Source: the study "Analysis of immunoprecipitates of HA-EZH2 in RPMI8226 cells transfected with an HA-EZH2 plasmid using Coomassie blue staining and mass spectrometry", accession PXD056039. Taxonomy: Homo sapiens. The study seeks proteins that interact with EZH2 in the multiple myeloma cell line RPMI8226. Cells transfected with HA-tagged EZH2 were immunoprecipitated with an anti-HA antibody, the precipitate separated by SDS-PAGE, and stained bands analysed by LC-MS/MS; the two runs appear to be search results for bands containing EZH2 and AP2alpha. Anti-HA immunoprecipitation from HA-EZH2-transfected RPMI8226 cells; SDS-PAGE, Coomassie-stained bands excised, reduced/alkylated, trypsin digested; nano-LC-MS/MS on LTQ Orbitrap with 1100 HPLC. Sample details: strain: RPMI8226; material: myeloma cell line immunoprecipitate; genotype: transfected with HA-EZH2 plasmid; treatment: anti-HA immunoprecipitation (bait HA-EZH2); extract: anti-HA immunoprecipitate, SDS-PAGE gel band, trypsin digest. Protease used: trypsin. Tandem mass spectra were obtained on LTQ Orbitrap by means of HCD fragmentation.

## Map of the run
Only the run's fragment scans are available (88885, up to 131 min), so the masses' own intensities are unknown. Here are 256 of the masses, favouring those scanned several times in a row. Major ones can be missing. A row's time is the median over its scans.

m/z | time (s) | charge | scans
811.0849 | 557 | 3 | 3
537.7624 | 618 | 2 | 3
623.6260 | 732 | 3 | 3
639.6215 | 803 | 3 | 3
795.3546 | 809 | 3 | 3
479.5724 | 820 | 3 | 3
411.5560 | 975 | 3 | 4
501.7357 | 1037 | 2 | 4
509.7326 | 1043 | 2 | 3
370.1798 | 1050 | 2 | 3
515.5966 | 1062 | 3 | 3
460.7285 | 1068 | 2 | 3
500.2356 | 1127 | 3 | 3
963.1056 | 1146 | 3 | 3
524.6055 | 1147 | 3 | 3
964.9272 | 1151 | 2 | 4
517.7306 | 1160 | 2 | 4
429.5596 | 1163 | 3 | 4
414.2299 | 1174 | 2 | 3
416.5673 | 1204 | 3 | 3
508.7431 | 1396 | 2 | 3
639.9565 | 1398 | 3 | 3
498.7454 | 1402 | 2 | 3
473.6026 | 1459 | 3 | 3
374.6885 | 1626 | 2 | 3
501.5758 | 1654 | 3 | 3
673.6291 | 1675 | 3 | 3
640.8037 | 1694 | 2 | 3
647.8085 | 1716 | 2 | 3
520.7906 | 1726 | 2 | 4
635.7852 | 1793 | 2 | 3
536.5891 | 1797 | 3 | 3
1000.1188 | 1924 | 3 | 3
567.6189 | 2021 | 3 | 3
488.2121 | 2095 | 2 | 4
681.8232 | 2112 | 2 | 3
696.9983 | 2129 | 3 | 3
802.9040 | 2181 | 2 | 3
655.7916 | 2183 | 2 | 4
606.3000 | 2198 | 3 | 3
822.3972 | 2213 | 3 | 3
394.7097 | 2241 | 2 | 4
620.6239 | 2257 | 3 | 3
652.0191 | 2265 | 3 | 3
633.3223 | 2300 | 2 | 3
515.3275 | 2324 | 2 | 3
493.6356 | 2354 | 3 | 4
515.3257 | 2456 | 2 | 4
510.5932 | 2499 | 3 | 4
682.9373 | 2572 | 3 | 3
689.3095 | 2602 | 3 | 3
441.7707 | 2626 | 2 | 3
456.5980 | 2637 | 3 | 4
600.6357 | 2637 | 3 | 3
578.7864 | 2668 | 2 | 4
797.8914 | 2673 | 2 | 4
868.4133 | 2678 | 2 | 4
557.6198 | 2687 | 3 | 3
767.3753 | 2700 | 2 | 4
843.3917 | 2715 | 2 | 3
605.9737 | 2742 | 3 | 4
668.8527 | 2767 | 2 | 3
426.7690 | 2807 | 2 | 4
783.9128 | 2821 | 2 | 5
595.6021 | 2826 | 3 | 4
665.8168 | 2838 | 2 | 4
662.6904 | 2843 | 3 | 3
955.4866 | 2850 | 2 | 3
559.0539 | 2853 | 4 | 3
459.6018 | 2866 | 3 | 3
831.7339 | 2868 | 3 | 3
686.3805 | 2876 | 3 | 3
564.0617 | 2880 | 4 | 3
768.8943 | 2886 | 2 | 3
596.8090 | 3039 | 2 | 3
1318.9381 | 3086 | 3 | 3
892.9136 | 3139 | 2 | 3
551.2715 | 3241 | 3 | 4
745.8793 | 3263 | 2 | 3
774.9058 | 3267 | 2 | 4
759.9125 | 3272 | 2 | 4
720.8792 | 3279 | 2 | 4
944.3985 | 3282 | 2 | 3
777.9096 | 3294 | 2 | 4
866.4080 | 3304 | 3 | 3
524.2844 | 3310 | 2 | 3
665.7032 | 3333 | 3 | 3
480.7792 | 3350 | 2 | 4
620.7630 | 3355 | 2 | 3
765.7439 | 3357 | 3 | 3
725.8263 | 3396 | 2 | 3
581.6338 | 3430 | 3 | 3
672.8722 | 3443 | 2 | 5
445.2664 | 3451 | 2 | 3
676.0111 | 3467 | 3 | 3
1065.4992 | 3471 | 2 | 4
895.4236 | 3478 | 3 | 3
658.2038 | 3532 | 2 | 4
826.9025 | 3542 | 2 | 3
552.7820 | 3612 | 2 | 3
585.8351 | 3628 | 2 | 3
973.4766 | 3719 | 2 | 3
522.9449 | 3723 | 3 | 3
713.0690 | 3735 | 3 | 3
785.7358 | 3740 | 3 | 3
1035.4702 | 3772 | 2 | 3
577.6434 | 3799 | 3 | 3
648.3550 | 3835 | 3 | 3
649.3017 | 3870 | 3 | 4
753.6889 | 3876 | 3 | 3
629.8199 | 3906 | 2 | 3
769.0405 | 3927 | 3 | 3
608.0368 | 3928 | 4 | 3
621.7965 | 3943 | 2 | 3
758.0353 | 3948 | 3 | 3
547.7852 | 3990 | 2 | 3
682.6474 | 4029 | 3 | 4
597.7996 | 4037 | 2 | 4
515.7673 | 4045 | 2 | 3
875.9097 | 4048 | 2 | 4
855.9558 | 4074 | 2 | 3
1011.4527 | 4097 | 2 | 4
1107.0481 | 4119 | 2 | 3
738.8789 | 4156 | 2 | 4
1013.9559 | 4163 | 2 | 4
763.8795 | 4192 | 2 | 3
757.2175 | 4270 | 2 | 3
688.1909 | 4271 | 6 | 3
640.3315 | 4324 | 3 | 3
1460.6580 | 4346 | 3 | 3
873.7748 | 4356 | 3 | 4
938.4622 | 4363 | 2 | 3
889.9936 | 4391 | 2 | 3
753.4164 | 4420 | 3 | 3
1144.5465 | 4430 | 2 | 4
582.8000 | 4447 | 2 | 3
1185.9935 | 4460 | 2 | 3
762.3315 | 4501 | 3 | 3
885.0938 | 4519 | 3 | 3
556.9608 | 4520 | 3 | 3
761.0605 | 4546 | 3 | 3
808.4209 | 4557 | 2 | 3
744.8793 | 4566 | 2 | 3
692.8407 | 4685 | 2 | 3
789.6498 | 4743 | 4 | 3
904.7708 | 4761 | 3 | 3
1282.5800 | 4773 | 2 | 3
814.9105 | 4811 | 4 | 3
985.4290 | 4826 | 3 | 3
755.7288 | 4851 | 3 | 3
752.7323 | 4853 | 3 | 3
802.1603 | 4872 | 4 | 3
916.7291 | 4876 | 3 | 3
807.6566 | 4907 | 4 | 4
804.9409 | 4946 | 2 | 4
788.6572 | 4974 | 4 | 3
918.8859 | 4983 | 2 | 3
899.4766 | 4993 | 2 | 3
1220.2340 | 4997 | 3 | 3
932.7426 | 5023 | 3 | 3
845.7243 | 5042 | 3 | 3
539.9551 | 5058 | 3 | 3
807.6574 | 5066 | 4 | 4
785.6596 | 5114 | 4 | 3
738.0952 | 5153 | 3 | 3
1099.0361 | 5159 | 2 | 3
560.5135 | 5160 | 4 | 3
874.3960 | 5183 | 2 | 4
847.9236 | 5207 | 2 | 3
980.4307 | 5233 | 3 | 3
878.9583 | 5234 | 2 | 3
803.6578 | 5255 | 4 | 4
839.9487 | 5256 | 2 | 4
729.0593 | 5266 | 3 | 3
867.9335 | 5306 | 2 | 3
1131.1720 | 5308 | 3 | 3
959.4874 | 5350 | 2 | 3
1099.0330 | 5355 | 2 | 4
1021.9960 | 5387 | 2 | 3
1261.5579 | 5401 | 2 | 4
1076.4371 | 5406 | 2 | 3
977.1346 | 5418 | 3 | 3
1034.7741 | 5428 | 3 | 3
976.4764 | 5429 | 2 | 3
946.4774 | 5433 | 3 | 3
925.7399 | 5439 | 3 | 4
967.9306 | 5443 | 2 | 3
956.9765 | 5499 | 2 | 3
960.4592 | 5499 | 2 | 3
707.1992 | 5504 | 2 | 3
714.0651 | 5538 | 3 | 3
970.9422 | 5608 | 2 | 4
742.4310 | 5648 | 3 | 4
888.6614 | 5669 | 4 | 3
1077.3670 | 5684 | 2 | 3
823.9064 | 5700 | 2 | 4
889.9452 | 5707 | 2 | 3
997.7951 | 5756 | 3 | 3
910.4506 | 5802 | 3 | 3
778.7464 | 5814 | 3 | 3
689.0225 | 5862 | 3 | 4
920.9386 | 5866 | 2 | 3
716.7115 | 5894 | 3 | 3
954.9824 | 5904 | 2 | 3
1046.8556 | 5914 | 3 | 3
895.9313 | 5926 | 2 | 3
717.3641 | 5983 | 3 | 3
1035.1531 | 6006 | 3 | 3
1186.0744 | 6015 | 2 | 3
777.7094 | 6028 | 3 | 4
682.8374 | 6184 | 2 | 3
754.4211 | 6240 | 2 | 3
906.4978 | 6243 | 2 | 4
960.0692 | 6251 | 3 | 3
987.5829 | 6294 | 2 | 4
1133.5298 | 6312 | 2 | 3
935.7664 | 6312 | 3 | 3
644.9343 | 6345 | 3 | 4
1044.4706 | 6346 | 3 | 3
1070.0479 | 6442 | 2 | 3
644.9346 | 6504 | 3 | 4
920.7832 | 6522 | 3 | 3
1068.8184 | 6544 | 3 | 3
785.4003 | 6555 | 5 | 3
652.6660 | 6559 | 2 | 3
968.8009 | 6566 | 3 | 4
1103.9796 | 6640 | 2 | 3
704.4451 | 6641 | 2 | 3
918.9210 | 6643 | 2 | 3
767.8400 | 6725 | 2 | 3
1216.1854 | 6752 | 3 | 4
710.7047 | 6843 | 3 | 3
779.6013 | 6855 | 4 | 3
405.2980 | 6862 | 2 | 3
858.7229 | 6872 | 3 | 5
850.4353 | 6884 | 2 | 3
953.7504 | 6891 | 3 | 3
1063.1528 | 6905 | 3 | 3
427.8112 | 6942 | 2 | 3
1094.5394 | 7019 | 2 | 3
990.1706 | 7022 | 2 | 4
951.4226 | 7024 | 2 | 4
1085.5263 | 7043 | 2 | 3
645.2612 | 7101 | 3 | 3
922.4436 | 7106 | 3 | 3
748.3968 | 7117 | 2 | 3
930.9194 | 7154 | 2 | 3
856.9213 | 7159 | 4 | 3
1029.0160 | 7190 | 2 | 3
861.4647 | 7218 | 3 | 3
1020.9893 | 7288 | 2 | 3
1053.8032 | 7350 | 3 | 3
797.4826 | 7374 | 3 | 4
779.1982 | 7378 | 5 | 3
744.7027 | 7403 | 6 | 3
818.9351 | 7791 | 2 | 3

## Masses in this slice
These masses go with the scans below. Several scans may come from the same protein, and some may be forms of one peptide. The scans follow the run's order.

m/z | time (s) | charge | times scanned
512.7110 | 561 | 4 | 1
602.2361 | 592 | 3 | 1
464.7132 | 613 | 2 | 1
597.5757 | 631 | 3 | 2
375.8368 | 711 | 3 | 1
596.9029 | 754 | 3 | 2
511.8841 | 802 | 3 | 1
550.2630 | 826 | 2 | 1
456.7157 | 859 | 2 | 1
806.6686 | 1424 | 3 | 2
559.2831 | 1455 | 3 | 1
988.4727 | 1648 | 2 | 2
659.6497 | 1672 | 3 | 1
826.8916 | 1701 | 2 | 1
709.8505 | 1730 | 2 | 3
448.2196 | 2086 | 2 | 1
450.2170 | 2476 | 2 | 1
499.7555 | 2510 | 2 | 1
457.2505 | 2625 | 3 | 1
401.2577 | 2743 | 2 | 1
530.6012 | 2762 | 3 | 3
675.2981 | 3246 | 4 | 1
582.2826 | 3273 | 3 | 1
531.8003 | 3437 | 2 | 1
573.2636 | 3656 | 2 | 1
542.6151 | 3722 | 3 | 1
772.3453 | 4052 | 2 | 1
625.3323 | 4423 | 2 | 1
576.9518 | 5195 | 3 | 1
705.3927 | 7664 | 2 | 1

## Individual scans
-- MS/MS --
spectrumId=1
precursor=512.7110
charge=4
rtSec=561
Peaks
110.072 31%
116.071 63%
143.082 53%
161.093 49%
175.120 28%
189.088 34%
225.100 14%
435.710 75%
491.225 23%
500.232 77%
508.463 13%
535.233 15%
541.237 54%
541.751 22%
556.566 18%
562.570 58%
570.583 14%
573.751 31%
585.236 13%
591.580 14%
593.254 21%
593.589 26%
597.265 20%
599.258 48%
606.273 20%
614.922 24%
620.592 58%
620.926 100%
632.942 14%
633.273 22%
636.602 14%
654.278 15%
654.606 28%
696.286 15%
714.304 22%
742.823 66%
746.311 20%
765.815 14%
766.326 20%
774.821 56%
Best match: STSSHGTDEM(+15.99)ESSSYRDR
Certainty: confident
Protein: PHD finger protein 6 (PHF6, Q8IWS0)
Interpreted peaks:
m/z 110.072: Imm-H
m/z 161.093: a2
m/z 175.120: y1
m/z 189.088: b2
m/z 225.100: internal SH
m/z 435.710: y7++
m/z 491.225: y8-H2O++
m/z 500.232: y8++
m/z 508.463: prec-NH3++++
m/z 541.751: y9-CH4SO++
m/z 562.570: y14+++
m/z 573.751: y9++
m/z 591.580: y15+++
m/z 620.592: y16+++
m/z 620.926: y16+++ M+1
m/z 654.278: y17+++
m/z 654.606: y17+++ M+1
m/z 742.823: y13-CH4SO++
m/z 746.311: y12++
m/z 765.815: y13-H2O++
m/z 774.821: y13++

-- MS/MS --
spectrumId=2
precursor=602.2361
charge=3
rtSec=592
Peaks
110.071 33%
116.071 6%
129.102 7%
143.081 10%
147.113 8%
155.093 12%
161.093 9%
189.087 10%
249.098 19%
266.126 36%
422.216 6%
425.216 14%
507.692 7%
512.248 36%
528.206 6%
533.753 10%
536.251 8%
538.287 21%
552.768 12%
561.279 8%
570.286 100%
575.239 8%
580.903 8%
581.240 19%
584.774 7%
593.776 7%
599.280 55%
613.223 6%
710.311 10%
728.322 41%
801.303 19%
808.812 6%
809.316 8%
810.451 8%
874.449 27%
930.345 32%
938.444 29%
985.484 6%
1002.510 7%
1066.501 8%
Best match: STSS(+27.99)HGTDEM(+15.99)ESSSYR
Certainty: possible
Other candidates: STS(+27.99)SHGTDEM(+15.99)ESSSYR (possible)
Protein: PHD finger protein 6 (PHF6, Q8IWS0)
Interpreted peaks (top candidate):
m/z 110.071: Imm-H
m/z 161.093: a2
m/z 189.087: b2
m/z 425.216: y3
m/z 512.248: y4
m/z 528.206: b5
m/z 580.903: prec-CH4SO+++
m/z 599.280: y5
m/z 710.311: y6-H2O
m/z 728.322: y6
m/z 801.303: b8
m/z 808.812: y14++
m/z 809.316: y14++ M+1
m/z 930.345: b9

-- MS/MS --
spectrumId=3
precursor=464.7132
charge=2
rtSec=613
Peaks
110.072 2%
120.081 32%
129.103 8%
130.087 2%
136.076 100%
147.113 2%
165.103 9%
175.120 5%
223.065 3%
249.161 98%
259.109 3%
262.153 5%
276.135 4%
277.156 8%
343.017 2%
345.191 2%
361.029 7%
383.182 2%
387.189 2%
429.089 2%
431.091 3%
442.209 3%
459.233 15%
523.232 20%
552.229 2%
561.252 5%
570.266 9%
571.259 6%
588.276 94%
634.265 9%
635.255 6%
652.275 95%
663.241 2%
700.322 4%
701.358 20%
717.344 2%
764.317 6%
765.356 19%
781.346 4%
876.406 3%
Best match: YIENM(+15.99)SR
Certainty: confident
Protein: PHD finger protein 6 (PHF6, Q8IWS0)
Interpreted peaks:
m/z 136.076: Imm-Y
m/z 175.120: y1
m/z 249.161: a2
m/z 262.153: y2
m/z 277.156: b2
m/z 345.191: y3-CH4SO
m/z 383.182: y6++
m/z 459.233: y4-CH4SO
m/z 523.232: y4
m/z 588.276: y5-CH4SO
m/z 634.265: y5-H2O
m/z 635.255: y5-NH3
m/z 652.275: y5
m/z 701.358: y6-CH4SO
m/z 765.356: y6

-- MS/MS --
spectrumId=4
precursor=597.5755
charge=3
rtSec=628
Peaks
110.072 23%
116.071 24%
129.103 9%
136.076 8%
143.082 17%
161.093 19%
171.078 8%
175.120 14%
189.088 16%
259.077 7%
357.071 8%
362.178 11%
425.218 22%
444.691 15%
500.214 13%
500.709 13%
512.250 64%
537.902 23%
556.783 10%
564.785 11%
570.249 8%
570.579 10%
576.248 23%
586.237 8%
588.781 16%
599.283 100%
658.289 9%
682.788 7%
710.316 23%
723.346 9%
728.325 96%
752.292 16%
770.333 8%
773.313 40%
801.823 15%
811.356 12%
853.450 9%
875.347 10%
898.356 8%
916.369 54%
Best match: STSSHGTDE(+14.02)M(+15.99)ESSSYR
Certainty: probable
Protein: PHD finger protein 6 (PHF6, Q8IWS0)
Interpreted peaks:
m/z 110.072: Imm-H
m/z 136.076: Imm-Y
m/z 161.093: a2
m/z 171.078: b2-H2O
m/z 175.120: y1
m/z 189.088: b2
m/z 425.218: y3
m/z 500.214: b5
m/z 500.709: y8-H2O++
m/z 512.250: y4
m/z 576.248: prec-CH4SO+++
m/z 599.283: y5
m/z 658.289: b7
m/z 710.316: y6-H2O
m/z 728.325: y6
m/z 773.313: b8
m/z 801.823: y14++
m/z 898.356: b9-H2O
m/z 916.369: b9

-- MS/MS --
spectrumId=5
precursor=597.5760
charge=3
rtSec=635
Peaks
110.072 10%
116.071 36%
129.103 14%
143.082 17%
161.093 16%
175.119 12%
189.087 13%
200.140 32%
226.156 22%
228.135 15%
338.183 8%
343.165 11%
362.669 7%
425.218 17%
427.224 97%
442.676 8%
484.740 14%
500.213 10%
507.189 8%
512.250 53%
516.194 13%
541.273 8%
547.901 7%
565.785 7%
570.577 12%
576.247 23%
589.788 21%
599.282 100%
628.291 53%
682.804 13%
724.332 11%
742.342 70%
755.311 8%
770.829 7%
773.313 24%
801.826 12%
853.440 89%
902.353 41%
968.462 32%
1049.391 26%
The same precursor as scan 4 and at about the same time. A modification may sit on another residue here, which would move the fragments between the two sites. Shared peaks include scan 4's b2, b5, b8, y1, y3, y4, y5 and y14++.
Best match: STSSHGTDEM(+15.99)E(+14.02)SSSYR
Certainty: probable
Protein: PHD finger protein 6 (PHF6, Q8IWS0)
Interpreted peaks:
m/z 110.072: Imm-H
m/z 161.093: a2
m/z 175.119: y1
m/z 189.087: b2
m/z 338.183: y2
m/z 362.669: y6-H2O++
m/z 425.218: y3
m/z 442.676: b9-H2O++
m/z 500.213: b5
m/z 512.250: y4
m/z 516.194: b10-H2O++
m/z 576.247: prec-CH4SO+++
m/z 599.282: y5
m/z 724.332: y6-H2O
m/z 742.342: y6
m/z 773.313: b8
m/z 801.826: y14++
m/z 902.353: b9
m/z 1049.391: b10

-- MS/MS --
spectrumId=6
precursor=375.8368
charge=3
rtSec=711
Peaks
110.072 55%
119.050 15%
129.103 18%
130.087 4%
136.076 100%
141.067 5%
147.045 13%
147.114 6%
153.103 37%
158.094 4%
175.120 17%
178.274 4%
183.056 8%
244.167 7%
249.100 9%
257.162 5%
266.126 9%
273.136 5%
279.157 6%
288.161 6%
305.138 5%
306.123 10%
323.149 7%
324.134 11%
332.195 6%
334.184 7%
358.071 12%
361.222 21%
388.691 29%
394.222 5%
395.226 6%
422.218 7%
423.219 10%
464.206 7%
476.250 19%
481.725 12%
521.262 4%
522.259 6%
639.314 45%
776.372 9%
Best match: YGEHYDSVR
Certainty: confident
Protein: OTU domain-containing protein 3 (OTUD3, Q5T2D3)
Interpreted peaks:
m/z 110.072: Imm-H
m/z 136.076: Imm-Y
m/z 158.094: y1-NH3
m/z 175.120: y1
m/z 257.162: y2-NH3
m/z 306.123: internal GEH-H2O
m/z 324.134: internal GEH
m/z 361.222: y3
m/z 388.691: y6++
m/z 476.250: y4
m/z 481.725: y8++
m/z 639.314: y5
m/z 776.372: y6

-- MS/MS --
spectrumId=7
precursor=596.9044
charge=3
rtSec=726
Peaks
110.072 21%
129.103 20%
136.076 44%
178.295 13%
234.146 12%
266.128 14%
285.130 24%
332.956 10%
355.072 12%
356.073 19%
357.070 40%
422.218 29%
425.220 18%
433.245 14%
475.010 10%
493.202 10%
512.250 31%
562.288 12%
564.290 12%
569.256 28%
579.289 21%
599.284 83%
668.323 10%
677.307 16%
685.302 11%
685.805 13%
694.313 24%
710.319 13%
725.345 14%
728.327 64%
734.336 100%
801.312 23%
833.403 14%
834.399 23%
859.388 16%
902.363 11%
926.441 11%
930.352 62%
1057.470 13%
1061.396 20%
Best match: (+27.99)-STSSHGTDEMESSSYR
Certainty: unlikely
Other candidates: STSS(+27.99)HGTDEMESSSYR (unlikely); S(+27.99)TSSHGTDEMESSSYR (unlikely); STS(+27.99)SHGTDEMESSSYR (unlikely)
Protein: PHD finger protein 6 (PHF6, Q8IWS0), if the peptide is right
Interpreted peaks (top candidate):
m/z 110.072: Imm-H
m/z 136.076: Imm-Y
m/z 425.220: y3
m/z 512.250: y4
m/z 599.284: y5
m/z 710.319: y6-H2O
m/z 728.327: y6
m/z 801.312: b8
m/z 930.352: b9
m/z 1061.396: b10

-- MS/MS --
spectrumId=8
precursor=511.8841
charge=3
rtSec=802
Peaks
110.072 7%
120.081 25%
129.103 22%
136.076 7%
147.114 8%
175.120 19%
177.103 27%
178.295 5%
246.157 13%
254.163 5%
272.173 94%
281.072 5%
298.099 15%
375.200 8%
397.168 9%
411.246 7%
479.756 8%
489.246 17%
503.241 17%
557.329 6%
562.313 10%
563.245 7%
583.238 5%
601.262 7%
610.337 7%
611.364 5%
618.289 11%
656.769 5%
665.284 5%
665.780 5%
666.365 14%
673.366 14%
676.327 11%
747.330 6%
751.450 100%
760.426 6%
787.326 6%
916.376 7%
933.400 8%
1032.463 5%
Best match: GFC(+57.02)HVGEEENEAR
Certainty: confident
Protein: PHD finger protein 6 (PHF6, Q8IWS0)
Interpreted peaks:
m/z 110.072: Imm-H
m/z 120.081: Imm-F
m/z 175.120: y1
m/z 177.103: a2
m/z 246.157: y2
m/z 375.200: y3
m/z 397.168: internal C(+57.02)HV
m/z 489.246: y4
m/z 601.262: b5
m/z 618.289: y5
m/z 656.769: y11-NH3++
m/z 665.284: y11++
m/z 665.780: y11++ M+1
m/z 747.330: y6
m/z 787.326: b7
m/z 916.376: b8
m/z 933.400: y8
m/z 1032.463: y9

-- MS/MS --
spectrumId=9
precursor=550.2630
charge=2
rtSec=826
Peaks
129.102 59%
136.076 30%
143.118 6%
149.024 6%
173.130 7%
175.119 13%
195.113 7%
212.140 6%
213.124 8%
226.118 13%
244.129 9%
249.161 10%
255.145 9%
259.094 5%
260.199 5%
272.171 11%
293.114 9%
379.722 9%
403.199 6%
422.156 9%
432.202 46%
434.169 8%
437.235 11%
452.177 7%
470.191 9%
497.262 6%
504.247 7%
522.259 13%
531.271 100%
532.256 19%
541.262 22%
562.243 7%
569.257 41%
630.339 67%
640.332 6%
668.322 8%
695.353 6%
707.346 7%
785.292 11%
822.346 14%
Best match: (-17.03)-QDDKVVC(+57.02)PR
Certainty: confident
Protein: E3 ubiquitin-protein transferase MAEA (MAEA, Q7L5Y9)
Interpreted peaks:
m/z 175.119: y1
m/z 244.129: internal DK
m/z 255.145: y2-NH3
m/z 272.171: y2
m/z 379.722: y6++
m/z 432.202: y3
m/z 437.235: y7++
m/z 452.177: b4-H2O
m/z 470.191: b4
m/z 531.271: y4
m/z 541.262: prec-H2O++
m/z 569.257: b5
m/z 630.339: y5
m/z 640.332: a6
m/z 668.322: b6

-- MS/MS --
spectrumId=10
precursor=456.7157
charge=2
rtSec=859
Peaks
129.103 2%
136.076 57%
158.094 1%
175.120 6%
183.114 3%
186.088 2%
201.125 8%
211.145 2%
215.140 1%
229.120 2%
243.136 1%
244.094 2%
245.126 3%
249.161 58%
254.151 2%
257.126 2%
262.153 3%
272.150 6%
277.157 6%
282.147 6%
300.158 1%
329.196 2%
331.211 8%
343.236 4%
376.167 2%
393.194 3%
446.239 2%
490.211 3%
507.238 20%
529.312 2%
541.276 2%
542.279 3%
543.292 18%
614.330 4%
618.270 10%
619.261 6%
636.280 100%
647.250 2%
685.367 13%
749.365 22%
Against scan 3, the neutral mass is about 15.99 Da lighter. The peaks in common include scan 3's b2, y1 and y2. Shifted by that mass: that scan's y4 to 507.238, y5 to 636.280, y6 to 749.365.
Best match: YIENMSR
Certainty: confident
Protein: PHD finger protein 6 (PHF6, Q8IWS0)
Interpreted peaks:
m/z 136.076: Imm-Y
m/z 158.094: y1-NH3
m/z 175.120: y1
m/z 215.140: internal IE-CO
m/z 243.136: internal IE
m/z 244.094: internal EN
m/z 245.126: y2-NH3
m/z 249.161: a2
m/z 262.153: y2
m/z 277.157: b2
m/z 376.167: y3-NH3
m/z 393.194: y3
m/z 490.211: y4-NH3
m/z 507.238: y4
m/z 618.270: y5-H2O
m/z 619.261: y5-NH3
m/z 636.280: y5
m/z 749.365: y6
Likely co-fragmented peptide: EVAAPDVGR, 2+, precursor 457.24. Ions: b2 229.120, b3 300.158, y3 331.211, y4 446.239, y5 543.292, y6 614.330, y7 685.367

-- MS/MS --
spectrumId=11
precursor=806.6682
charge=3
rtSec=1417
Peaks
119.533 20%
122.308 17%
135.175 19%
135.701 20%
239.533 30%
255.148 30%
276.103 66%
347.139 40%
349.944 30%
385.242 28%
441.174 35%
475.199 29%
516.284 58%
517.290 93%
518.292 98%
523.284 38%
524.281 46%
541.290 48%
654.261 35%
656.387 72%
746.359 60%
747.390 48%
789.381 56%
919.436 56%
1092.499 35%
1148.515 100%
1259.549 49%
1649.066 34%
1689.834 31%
Best match: no confident match

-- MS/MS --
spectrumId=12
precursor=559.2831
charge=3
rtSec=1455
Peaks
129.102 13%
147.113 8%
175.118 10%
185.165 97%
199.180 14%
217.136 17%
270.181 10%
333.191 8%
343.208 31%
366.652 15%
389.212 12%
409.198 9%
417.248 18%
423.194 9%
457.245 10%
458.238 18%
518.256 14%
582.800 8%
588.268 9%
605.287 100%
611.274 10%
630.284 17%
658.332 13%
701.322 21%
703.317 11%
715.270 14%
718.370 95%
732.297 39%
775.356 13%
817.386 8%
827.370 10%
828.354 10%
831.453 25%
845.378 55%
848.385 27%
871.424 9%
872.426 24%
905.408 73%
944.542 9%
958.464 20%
Best match: none found

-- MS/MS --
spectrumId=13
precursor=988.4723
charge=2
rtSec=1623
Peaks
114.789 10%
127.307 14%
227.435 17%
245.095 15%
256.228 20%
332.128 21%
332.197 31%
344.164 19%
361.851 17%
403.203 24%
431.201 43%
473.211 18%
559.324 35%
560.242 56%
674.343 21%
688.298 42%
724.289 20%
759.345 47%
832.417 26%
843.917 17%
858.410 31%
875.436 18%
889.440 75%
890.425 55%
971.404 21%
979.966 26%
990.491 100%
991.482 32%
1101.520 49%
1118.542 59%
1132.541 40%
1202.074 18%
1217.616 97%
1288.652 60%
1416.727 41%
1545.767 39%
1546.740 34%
Best match: SPM(+15.99)VEQAVQTGSADNLNAK
Certainty: confident
Protein: Protein LSM14 homolog B (LSM14B, Q9BX40)
Interpreted peaks:
m/z 245.095: internal PM(+15.99)
m/z 332.128: b3
m/z 332.197: y3
m/z 344.164: internal PM(+15.99)V
m/z 403.203: a4
m/z 431.201: b4
m/z 473.211: internal PM(+15.99)VE
m/z 559.324: y5
m/z 560.242: b5
m/z 674.343: y6
m/z 688.298: b6
m/z 759.345: b7
m/z 832.417: y8
m/z 858.410: b8
m/z 889.440: y9
m/z 979.966: prec-NH3++
m/z 990.491: y10
m/z 1101.520: y11-NH3
m/z 1118.542: y11
m/z 1217.616: y12
m/z 1288.652: y13
m/z 1416.727: y14
m/z 1545.767: y15

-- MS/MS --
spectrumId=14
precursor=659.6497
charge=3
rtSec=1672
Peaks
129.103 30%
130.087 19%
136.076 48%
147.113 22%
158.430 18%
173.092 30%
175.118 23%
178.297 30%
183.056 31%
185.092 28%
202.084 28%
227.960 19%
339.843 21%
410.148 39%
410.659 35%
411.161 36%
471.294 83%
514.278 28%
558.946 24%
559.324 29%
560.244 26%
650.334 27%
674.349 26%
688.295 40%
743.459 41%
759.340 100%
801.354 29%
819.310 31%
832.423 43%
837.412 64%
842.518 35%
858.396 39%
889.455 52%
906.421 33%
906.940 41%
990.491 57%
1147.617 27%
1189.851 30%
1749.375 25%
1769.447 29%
Best match: SPM(+15.99)VEQAVQTGSADNLNAK at M+1
Certainty: confident
Protein: Protein LSM14 homolog B (LSM14B, Q9BX40)
Interpreted peaks:
m/z 129.103: y1-H2O
m/z 130.087: y1-NH3
m/z 147.113: y1
m/z 185.092: b2
m/z 559.324: y5
m/z 560.244: b5
m/z 674.349: y6
m/z 688.295: b6
m/z 759.340: b7
m/z 832.423: y8
m/z 858.396: b8
m/z 889.455: y9
m/z 990.491: y10

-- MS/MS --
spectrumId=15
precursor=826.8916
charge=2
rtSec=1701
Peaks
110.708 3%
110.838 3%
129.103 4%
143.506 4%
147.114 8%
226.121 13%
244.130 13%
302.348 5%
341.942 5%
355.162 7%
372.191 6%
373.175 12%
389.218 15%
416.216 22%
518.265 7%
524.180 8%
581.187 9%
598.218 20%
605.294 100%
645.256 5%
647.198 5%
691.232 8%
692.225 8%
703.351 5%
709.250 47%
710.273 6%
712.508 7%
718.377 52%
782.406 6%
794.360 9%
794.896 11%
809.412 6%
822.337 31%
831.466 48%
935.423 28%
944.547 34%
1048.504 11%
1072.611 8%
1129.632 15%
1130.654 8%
Best match: DKEC(+47.98)GQLLISENQK
Certainty: probable
Protein: PHD finger protein 6 (PHF6, Q8IWS0)
Interpreted peaks:
m/z 129.103: y1-H2O
m/z 147.114: y1
m/z 226.121: b2-H2O
m/z 244.130: b2
m/z 355.162: b3-H2O
m/z 372.191: y3-NH3
m/z 373.175: b3
m/z 389.218: y3
m/z 518.265: y4
m/z 581.187: b5
m/z 605.294: y5
m/z 691.232: b6-H2O
m/z 692.225: b6-NH3
m/z 709.250: b6
m/z 718.377: y6
m/z 822.337: b7
m/z 831.466: y7
m/z 935.423: b8
m/z 944.547: y8
m/z 1048.504: b9
m/z 1072.611: y9
m/z 1129.632: y10

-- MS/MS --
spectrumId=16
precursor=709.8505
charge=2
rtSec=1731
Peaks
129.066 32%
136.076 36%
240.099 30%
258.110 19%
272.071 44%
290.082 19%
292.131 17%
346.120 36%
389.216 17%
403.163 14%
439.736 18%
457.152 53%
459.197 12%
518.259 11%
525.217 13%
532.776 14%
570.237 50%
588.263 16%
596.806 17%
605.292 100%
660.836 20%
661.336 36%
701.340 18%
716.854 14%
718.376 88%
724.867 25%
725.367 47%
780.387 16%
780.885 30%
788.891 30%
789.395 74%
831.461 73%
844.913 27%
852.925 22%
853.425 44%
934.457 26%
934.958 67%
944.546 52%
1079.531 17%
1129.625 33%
Against scan 15, the neutral mass is about 234.08 Da lighter. Shared peaks include scan 15's y3, y4, y5, y6, y7, y8 and y10.
Best match: EC(+57.02)GQLLISENQK
Certainty: confident
Protein: PHD finger protein 6 (PHF6, Q8IWS0)
Interpreted peaks:
m/z 272.071: b2-H2O
m/z 290.082: b2
m/z 346.120: internal C(+57.02)GQ
m/z 389.216: y3
m/z 457.152: b4-H2O
m/z 518.259: y4
m/z 570.237: b5-H2O
m/z 588.263: y5-NH3
m/z 605.292: y5
m/z 718.376: y6
m/z 831.461: y7
m/z 944.546: y8
m/z 1129.625: y10

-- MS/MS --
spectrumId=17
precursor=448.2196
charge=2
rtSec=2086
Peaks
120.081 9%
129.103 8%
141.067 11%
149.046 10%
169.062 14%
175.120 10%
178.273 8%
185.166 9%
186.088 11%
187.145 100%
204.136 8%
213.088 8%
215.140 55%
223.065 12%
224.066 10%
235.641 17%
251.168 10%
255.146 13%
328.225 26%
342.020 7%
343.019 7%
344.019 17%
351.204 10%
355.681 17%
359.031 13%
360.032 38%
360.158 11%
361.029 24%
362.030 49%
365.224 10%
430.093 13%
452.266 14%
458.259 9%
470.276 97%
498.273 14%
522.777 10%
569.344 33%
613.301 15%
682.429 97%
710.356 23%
Best match: ANPDFFGK
Certainty: confident
Protein: KICSTOR subunit 2 (KICS2, Q96MD2)
Interpreted peaks:
m/z 120.081: Imm-F
m/z 129.103: y1-H2O
m/z 169.062: b2-NH3
m/z 186.088: b2
m/z 204.136: y2
m/z 255.146: a3
m/z 351.204: y3
m/z 355.681: y6++
m/z 498.273: y4
m/z 613.301: y5
m/z 710.356: y6
Likely co-fragmented peptide: TLLVPTPR, 2+, precursor 448.78. Ions: y1 175.120, b2 215.140, b3 328.225, y4 470.276, y5 569.344, y6 682.429

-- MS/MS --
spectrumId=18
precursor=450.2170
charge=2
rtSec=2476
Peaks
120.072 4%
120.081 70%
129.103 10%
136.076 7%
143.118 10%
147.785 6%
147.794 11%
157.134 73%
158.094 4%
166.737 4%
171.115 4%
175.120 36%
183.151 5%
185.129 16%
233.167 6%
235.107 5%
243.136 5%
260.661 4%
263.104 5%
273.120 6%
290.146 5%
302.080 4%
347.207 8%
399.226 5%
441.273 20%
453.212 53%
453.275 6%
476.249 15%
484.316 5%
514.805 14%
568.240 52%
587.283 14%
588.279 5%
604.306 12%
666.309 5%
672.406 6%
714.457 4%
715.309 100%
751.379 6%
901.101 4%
Best match: ALFDYDR
Certainty: confident
Protein: Disks large homolog 3 (DLG3, Q92796)
Interpreted peaks:
m/z 120.081: Imm-F
m/z 136.076: Imm-Y
m/z 157.134: a2
m/z 158.094: y1-NH3
m/z 175.120: y1
m/z 185.129: b2
m/z 235.107: internal FD-CO
m/z 263.104: internal FD
m/z 273.120: y2-NH3
m/z 290.146: y2
m/z 453.212: y3
m/z 568.240: y4
m/z 715.309: y5

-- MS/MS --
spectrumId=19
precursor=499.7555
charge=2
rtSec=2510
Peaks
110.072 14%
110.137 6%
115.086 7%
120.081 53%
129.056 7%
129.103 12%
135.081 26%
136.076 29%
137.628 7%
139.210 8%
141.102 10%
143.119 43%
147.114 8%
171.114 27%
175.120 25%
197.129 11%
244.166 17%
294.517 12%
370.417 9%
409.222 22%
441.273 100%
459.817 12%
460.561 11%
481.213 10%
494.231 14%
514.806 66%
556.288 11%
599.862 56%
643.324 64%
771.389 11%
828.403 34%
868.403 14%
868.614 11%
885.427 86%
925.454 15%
Best match: LGGQSFFSR
Certainty: confident
Protein: KICSTOR subunit 2 (KICS2, Q96MD2)
Interpreted peaks:
m/z 120.081: Imm-F
m/z 143.119: a2
m/z 171.114: b2
m/z 175.120: y1
m/z 409.222: y3
m/z 556.288: y4
m/z 643.324: y5
m/z 771.389: y6
m/z 828.403: y7
m/z 868.403: y8-NH3
m/z 885.427: y8

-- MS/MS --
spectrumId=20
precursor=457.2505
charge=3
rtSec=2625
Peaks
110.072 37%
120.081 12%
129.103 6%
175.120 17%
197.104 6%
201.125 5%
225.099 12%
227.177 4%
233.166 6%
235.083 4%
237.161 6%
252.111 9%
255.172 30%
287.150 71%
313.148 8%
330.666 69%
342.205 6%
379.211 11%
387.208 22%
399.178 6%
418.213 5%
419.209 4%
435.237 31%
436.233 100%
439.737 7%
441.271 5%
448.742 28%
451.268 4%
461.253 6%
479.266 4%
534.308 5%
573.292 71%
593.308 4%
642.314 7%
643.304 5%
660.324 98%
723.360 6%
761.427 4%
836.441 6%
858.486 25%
Best match: LFNHPNIVPYR
Certainty: confident
Protein: STE20-related kinase adapter protein alpha (STRADA, Q7RTN6)
Interpreted peaks:
m/z 110.072: Imm-H
m/z 120.081: Imm-F
m/z 175.120: y1
m/z 233.166: a2
m/z 418.213: y3-NH3
m/z 435.237: y3
m/z 534.308: y4
m/z 723.360: b6
m/z 761.427: y6
m/z 836.441: b7
m/z 858.486: y7

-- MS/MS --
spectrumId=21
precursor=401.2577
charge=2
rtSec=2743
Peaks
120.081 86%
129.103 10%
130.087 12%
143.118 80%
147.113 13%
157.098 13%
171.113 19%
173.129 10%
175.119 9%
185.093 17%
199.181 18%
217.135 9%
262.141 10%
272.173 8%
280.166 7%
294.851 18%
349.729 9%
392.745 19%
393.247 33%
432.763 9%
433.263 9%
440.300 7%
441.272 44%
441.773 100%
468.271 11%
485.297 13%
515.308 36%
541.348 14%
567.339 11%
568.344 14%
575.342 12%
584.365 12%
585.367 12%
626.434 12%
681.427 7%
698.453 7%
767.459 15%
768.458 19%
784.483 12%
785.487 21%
Best match: LILSLDK
Certainty: probable
Protein: Ribonuclease P protein subunit p40 (RPP40, O75818) (or a close relative)
Interpreted peaks:
m/z 129.103: y1-H2O
m/z 130.087: y1-NH3
m/z 147.113: y1
m/z 199.181: a2
m/z 262.141: y2
m/z 392.745: prec-NH3++
m/z 575.342: y5

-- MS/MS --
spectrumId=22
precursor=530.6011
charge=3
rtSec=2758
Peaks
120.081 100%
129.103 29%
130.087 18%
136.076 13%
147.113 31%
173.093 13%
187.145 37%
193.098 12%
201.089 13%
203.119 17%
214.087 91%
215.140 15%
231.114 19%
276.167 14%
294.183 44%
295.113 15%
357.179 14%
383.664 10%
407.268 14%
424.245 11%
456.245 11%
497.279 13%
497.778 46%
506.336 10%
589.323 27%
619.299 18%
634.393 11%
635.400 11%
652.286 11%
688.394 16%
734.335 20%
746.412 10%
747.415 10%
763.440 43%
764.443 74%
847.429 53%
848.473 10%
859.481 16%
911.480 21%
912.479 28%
Best match: ETSHVTM(+15.99)VVAELEK at M+1
Certainty: possible
Protein: E3 ubiquitin-protein transferase MAEA (MAEA, Q7L5Y9), if the peptide is right
Interpreted peaks:
m/z 129.103: y1-H2O
m/z 130.087: y1-NH3
m/z 147.113: y1
m/z 589.323: y5
m/z 688.394: y6

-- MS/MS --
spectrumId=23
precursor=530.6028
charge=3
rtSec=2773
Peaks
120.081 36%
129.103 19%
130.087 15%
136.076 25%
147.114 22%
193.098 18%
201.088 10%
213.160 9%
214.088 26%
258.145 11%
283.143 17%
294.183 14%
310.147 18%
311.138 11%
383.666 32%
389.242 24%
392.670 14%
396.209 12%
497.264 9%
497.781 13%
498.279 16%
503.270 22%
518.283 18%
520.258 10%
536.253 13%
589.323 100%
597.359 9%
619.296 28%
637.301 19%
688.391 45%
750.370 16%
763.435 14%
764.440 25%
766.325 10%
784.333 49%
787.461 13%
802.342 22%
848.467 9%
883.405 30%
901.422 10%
Best match: ETSHVTM(+15.99)VVAELEK at M+1
Certainty: probable
Protein: E3 ubiquitin-protein transferase MAEA (MAEA, Q7L5Y9)
Interpreted peaks:
m/z 129.103: y1-H2O
m/z 130.087: y1-NH3
m/z 147.114: y1
m/z 201.088: internal AE
m/z 258.145: y2-H2O
m/z 389.242: y3
m/z 392.670: b7-H2O++
m/z 518.283: y4
m/z 589.323: y5
m/z 637.301: b6-H2O
m/z 688.391: y6
m/z 784.333: b7-H2O
m/z 787.461: y7
m/z 802.342: b7
m/z 883.405: b8-H2O

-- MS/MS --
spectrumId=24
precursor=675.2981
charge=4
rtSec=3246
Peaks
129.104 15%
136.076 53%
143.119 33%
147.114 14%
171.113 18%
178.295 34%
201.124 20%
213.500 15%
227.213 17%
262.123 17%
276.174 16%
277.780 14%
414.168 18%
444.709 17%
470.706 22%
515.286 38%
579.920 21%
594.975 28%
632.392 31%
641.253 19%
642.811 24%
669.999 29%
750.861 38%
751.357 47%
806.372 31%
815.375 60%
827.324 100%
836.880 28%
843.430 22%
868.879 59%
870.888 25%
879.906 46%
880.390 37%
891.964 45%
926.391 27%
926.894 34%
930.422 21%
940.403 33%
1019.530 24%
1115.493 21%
Best match: TAHN(+0.98)SEADLEESFNEHELEPSSPK
Certainty: likely
Protein: PHD finger protein 6 (PHF6, Q8IWS0), if the peptide is right
Interpreted peaks:
m/z 129.104: y1-H2O
m/z 147.114: y1
m/z 414.168: b8++
m/z 470.706: b9++
m/z 515.286: y5
m/z 641.253: b6
m/z 750.861: y13++
m/z 751.357: y13++ M+1
m/z 806.372: y14-H2O++
m/z 815.375: y14++
m/z 827.324: b8
m/z 870.888: y15-H2O++
m/z 879.906: y15++
m/z 940.403: b9

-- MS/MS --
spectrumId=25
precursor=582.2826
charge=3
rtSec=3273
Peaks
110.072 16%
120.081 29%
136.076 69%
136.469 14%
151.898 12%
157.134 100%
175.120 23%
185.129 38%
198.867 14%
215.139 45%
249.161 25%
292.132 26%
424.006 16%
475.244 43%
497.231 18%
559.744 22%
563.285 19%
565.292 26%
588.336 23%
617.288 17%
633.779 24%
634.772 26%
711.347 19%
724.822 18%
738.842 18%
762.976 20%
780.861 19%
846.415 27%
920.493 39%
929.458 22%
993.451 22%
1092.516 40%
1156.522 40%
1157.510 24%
Best match: AIIYQYM(+15.99)EEIYHR
Certainty: confident
Protein: Squalene synthase (FDFT1, P37268)
Interpreted peaks:
m/z 110.072: Imm-H
m/z 136.076: Imm-Y
m/z 157.134: a2
m/z 175.120: y1
m/z 185.129: b2
m/z 292.132: internal YQ
m/z 475.244: y3
m/z 497.231: y7++
m/z 588.336: y4
m/z 633.779: y9-H2O++
m/z 780.861: y11++
m/z 846.415: y6
m/z 929.458: y7-CH4SO
m/z 993.451: y7
m/z 1092.516: y8-CH4SO
m/z 1156.522: y8
m/z 1157.510: b9

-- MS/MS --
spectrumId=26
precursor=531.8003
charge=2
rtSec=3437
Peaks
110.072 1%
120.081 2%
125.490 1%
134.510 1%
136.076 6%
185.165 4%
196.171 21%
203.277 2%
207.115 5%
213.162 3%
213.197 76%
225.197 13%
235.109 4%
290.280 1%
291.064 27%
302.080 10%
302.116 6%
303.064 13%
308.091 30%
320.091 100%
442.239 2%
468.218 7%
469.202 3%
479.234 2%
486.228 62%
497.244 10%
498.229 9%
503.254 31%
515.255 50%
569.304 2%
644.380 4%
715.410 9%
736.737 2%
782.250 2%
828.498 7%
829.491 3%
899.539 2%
Best match: SFLVSKPER
Certainty: probable
Protein: STE20-related kinase adapter protein alpha (STRADA, Q7RTN6)
Interpreted peaks:
m/z 120.081: Imm-F
m/z 207.115: a2
m/z 235.109: b2
m/z 644.380: b6-H2O
m/z 715.410: y6
m/z 828.498: y7

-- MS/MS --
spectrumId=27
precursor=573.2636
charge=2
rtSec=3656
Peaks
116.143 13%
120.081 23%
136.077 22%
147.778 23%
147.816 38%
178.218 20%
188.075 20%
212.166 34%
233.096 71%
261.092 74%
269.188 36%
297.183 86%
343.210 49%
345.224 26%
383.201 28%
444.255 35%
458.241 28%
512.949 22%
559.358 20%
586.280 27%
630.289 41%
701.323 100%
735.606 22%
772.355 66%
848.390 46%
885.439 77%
Best match: MEIADFYEK
Certainty: confident
Protein: KICSTOR subunit 2 (KICS2, Q96MD2)
Interpreted peaks:
m/z 120.081: Imm-F
m/z 136.077: Imm-Y
m/z 233.096: a2
m/z 261.092: b2
m/z 701.323: y5
m/z 772.355: y6
m/z 885.439: y7

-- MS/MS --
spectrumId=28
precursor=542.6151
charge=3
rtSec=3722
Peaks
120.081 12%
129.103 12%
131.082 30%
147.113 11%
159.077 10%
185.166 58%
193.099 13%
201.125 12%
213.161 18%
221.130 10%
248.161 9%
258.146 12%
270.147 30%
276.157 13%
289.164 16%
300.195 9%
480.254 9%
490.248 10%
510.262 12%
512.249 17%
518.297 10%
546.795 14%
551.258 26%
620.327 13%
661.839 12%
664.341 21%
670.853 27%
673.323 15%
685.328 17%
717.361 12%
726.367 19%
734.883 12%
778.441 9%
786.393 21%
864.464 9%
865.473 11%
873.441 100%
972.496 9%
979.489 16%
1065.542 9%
Best match: KYDAANVSLIFDNR
Certainty: probable
Protein: KICSTOR subunit 2 (KICS2, Q96MD2)
Interpreted peaks:
m/z 120.081: Imm-F
m/z 289.164: y2
m/z 551.258: y4
m/z 664.341: y5
m/z 717.361: b13-H2O++
m/z 726.367: b13++
m/z 864.464: y7
Likely co-fragmented peptide: LVSLYFDTK, 2+, precursor 543.30. Ions: y1 147.113, b2 213.161, y2 248.161, b3 300.195, y4 510.262, y5 673.323, y7 873.441

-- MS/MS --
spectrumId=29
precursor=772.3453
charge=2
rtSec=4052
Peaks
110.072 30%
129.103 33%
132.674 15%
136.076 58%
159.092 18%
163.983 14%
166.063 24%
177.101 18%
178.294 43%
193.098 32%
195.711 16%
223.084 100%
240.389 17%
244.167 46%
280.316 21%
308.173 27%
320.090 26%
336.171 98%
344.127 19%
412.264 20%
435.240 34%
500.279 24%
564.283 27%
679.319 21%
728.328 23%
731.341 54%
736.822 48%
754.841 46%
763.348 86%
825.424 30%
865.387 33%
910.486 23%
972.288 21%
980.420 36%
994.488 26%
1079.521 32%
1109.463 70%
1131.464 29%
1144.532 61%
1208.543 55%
Best match: (+27.99)-HGIVEDWDLM(+15.99)ER
Certainty: probable
Protein: Actin-related protein 3 (ACTR3, P61158)
Interpreted peaks:
m/z 110.072: Imm-H
m/z 159.092: Imm-W
m/z 166.063: b1
m/z 223.084: b2
m/z 308.173: a3
m/z 336.171: b3
m/z 435.240: b4
m/z 564.283: b5
m/z 679.319: y5
m/z 763.348: prec-H2O++
m/z 865.387: b7
m/z 980.420: b8
m/z 1109.463: y8
m/z 1144.532: y9-CH4SO
m/z 1208.543: y9

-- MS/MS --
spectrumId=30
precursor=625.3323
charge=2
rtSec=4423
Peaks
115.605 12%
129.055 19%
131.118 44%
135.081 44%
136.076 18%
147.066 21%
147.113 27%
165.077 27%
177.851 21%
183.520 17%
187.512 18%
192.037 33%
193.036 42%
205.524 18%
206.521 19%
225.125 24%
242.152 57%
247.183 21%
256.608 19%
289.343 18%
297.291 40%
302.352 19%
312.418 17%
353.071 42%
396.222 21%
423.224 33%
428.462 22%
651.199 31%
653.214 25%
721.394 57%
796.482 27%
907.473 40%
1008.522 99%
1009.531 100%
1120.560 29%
Best match: LQTWGQIFEK
Certainty: confident
Protein: KICSTOR subunit 2 (KICS2, Q96MD2)
Interpreted peaks:
m/z 147.113: y1
m/z 225.125: b2-NH3
m/z 242.152: b2
m/z 423.224: y3
m/z 721.394: y6
m/z 907.473: y7
m/z 1008.522: y8
m/z 1009.531: y8 M+1

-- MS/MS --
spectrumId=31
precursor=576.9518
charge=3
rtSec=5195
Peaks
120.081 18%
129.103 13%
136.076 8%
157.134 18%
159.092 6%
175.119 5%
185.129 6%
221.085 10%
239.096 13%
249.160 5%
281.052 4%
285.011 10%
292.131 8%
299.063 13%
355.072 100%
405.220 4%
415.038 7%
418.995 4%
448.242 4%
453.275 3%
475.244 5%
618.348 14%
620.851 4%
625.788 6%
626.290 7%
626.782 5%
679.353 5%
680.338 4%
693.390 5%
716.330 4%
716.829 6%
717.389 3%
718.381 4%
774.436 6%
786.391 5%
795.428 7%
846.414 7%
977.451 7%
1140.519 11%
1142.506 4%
Compared with scan 25, this peptide measures about 15.99 Da lighter. Recurring here: that scan's b2, y1, y3 and y6. Moved by the same mass: that scan's y7 to 977.451, y8 to 1140.519.
Best match: AIIYQYMEEIYHR
Certainty: confident
Protein: Squalene synthase (FDFT1, P37268)
Interpreted peaks:
m/z 136.076: Imm-Y
m/z 157.134: a2
m/z 175.119: y1
m/z 185.129: b2
m/z 475.244: y3
m/z 625.788: y9-H2O++
m/z 626.290: y9-H2O++ M+1
m/z 716.330: y10++
m/z 716.829: y10++ M+1
m/z 846.414: y6
m/z 977.451: y7
m/z 1140.519: y8

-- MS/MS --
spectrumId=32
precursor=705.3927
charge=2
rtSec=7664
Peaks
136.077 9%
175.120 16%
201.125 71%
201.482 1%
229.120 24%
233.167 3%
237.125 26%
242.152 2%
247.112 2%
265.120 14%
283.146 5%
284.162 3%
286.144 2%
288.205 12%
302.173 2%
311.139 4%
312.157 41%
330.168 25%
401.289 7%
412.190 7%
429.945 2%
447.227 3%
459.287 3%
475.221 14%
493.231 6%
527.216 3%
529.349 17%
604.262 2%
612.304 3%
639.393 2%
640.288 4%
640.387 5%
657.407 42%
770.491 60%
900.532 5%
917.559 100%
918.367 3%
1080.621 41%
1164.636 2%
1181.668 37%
Best match: DITYFIQQLLR
Certainty: confident
Protein: Actin-related protein 3 (ACTR3, P61158) (or a close relative)
Interpreted peaks:
m/z 136.077: Imm-Y
m/z 175.120: y1
m/z 201.125: a2
m/z 229.120: b2
m/z 237.125: internal TY-CO
m/z 242.152: internal IQ
m/z 265.120: internal TY
m/z 283.146: internal YF-CO
m/z 288.205: y2
m/z 302.173: a3
m/z 311.139: internal YF
m/z 312.157: b3-H2O
m/z 330.168: b3
m/z 401.289: y3
m/z 412.190: internal TYF
m/z 459.287: y7++
m/z 475.221: b4-H2O
m/z 493.231: b4
m/z 529.349: y4
m/z 640.387: y5-NH3
m/z 657.407: y5
m/z 770.491: y6
m/z 900.532: y7-NH3
m/z 917.559: y7
m/z 1080.621: y8
m/z 1164.636: y9-NH3
m/z 1181.668: y9

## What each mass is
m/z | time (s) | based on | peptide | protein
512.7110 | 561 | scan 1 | STSSHGTDEM(+15.99)ESSSYRDR | PHF6
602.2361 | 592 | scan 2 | STSS(+27.99)HGTDEM(+15.99)ESSSYR (site uncertain) | PHF6
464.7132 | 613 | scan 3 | YIENM(+15.99)SR | PHF6
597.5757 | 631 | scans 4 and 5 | STSSHGTDEM(+15.99)E(+14.02)SSSYR | PHF6
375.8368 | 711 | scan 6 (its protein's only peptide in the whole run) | YGEHYDSVR | OTUD3 (rests on one peptide)
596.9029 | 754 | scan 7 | (+27.99)-STSSHGTDEMESSSYR (only a guess) | PHF6, if the peptide is right
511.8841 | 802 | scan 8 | GFC(+57.02)HVGEEENEAR | PHF6
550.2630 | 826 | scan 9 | (-17.03)-QDDKVVC(+57.02)PR | MAEA
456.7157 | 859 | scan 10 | YIENMSR | PHF6
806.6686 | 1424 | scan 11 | no label | -
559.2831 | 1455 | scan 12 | no label | -
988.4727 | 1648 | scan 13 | SPM(+15.99)VEQAVQTGSADNLNAK | LSM14B
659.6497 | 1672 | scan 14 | SPM(+15.99)VEQAVQTGSADNLNAK at M+1 | LSM14B
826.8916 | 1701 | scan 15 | DKEC(+47.98)GQLLISENQK | PHF6
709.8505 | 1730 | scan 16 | EC(+57.02)GQLLISENQK | PHF6
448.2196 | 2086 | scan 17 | ANPDFFGK | KICS2
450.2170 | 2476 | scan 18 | ALFDYDR | DLG3
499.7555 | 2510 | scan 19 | LGGQSFFSR | KICS2
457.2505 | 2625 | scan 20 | LFNHPNIVPYR | STRADA
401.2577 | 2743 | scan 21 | LILSLDK | RPP40 (or a close relative)
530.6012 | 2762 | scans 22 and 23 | ETSHVTM(+15.99)VVAELEK at M+1 | MAEA
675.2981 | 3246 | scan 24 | TAHN(+0.98)SEADLEESFNEHELEPSSPK (uncertain) | PHF6, if the peptide is right
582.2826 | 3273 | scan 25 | AIIYQYM(+15.99)EEIYHR | FDFT1
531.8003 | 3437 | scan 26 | SFLVSKPER | STRADA
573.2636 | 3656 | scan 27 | MEIADFYEK | KICS2
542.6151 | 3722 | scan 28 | KYDAANVSLIFDNR | KICS2
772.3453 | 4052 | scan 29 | (+27.99)-HGIVEDWDLM(+15.99)ER | ACTR3
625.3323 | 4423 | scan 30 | LQTWGQIFEK | KICS2
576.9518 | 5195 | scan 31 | AIIYQYMEEIYHR | FDFT1
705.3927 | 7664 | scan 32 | DITYFIQQLLR | ACTR3 (or a close relative)

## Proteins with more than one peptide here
- Scans 1, 2, 3, 4, 5, 8, 10, 15 and 16: 6 peptides of PHD finger protein 6 (PHF6, Q8IWS0). These scans cover residues 25-38, 181-198, 213-225 and 313-319 of its 365 residues. Scans 7 and 24 may belong here too.
- Scans 9 and 23: 2 peptides of E3 ubiquitin-protein transferase MAEA (MAEA, Q7L5Y9). These scans cover residues 43-56 and 372-380 of its 396 residues. Scan 22 may belong here too.
- Scans 17, 19, 27, 28 and 30: 5 peptides of KICSTOR subunit 2 (KICS2, Q96MD2). These scans cover residues 78-86, 137-145, 223-232, 293-300 and 307-320 of its 445 residues.
- Scans 20 and 26: 2 peptides of STE20-related kinase adapter protein alpha (STRADA, Q7RTN6). These scans cover residues 2-10 and 124-134 of its 431 residues.
- Scans 29 and 32: 2 peptides of Actin-related protein 3 (ACTR3, P61158). These scans cover residues 80-91 and 199-209 of its 418 residues. 1 of the peptides could also come from a close relative.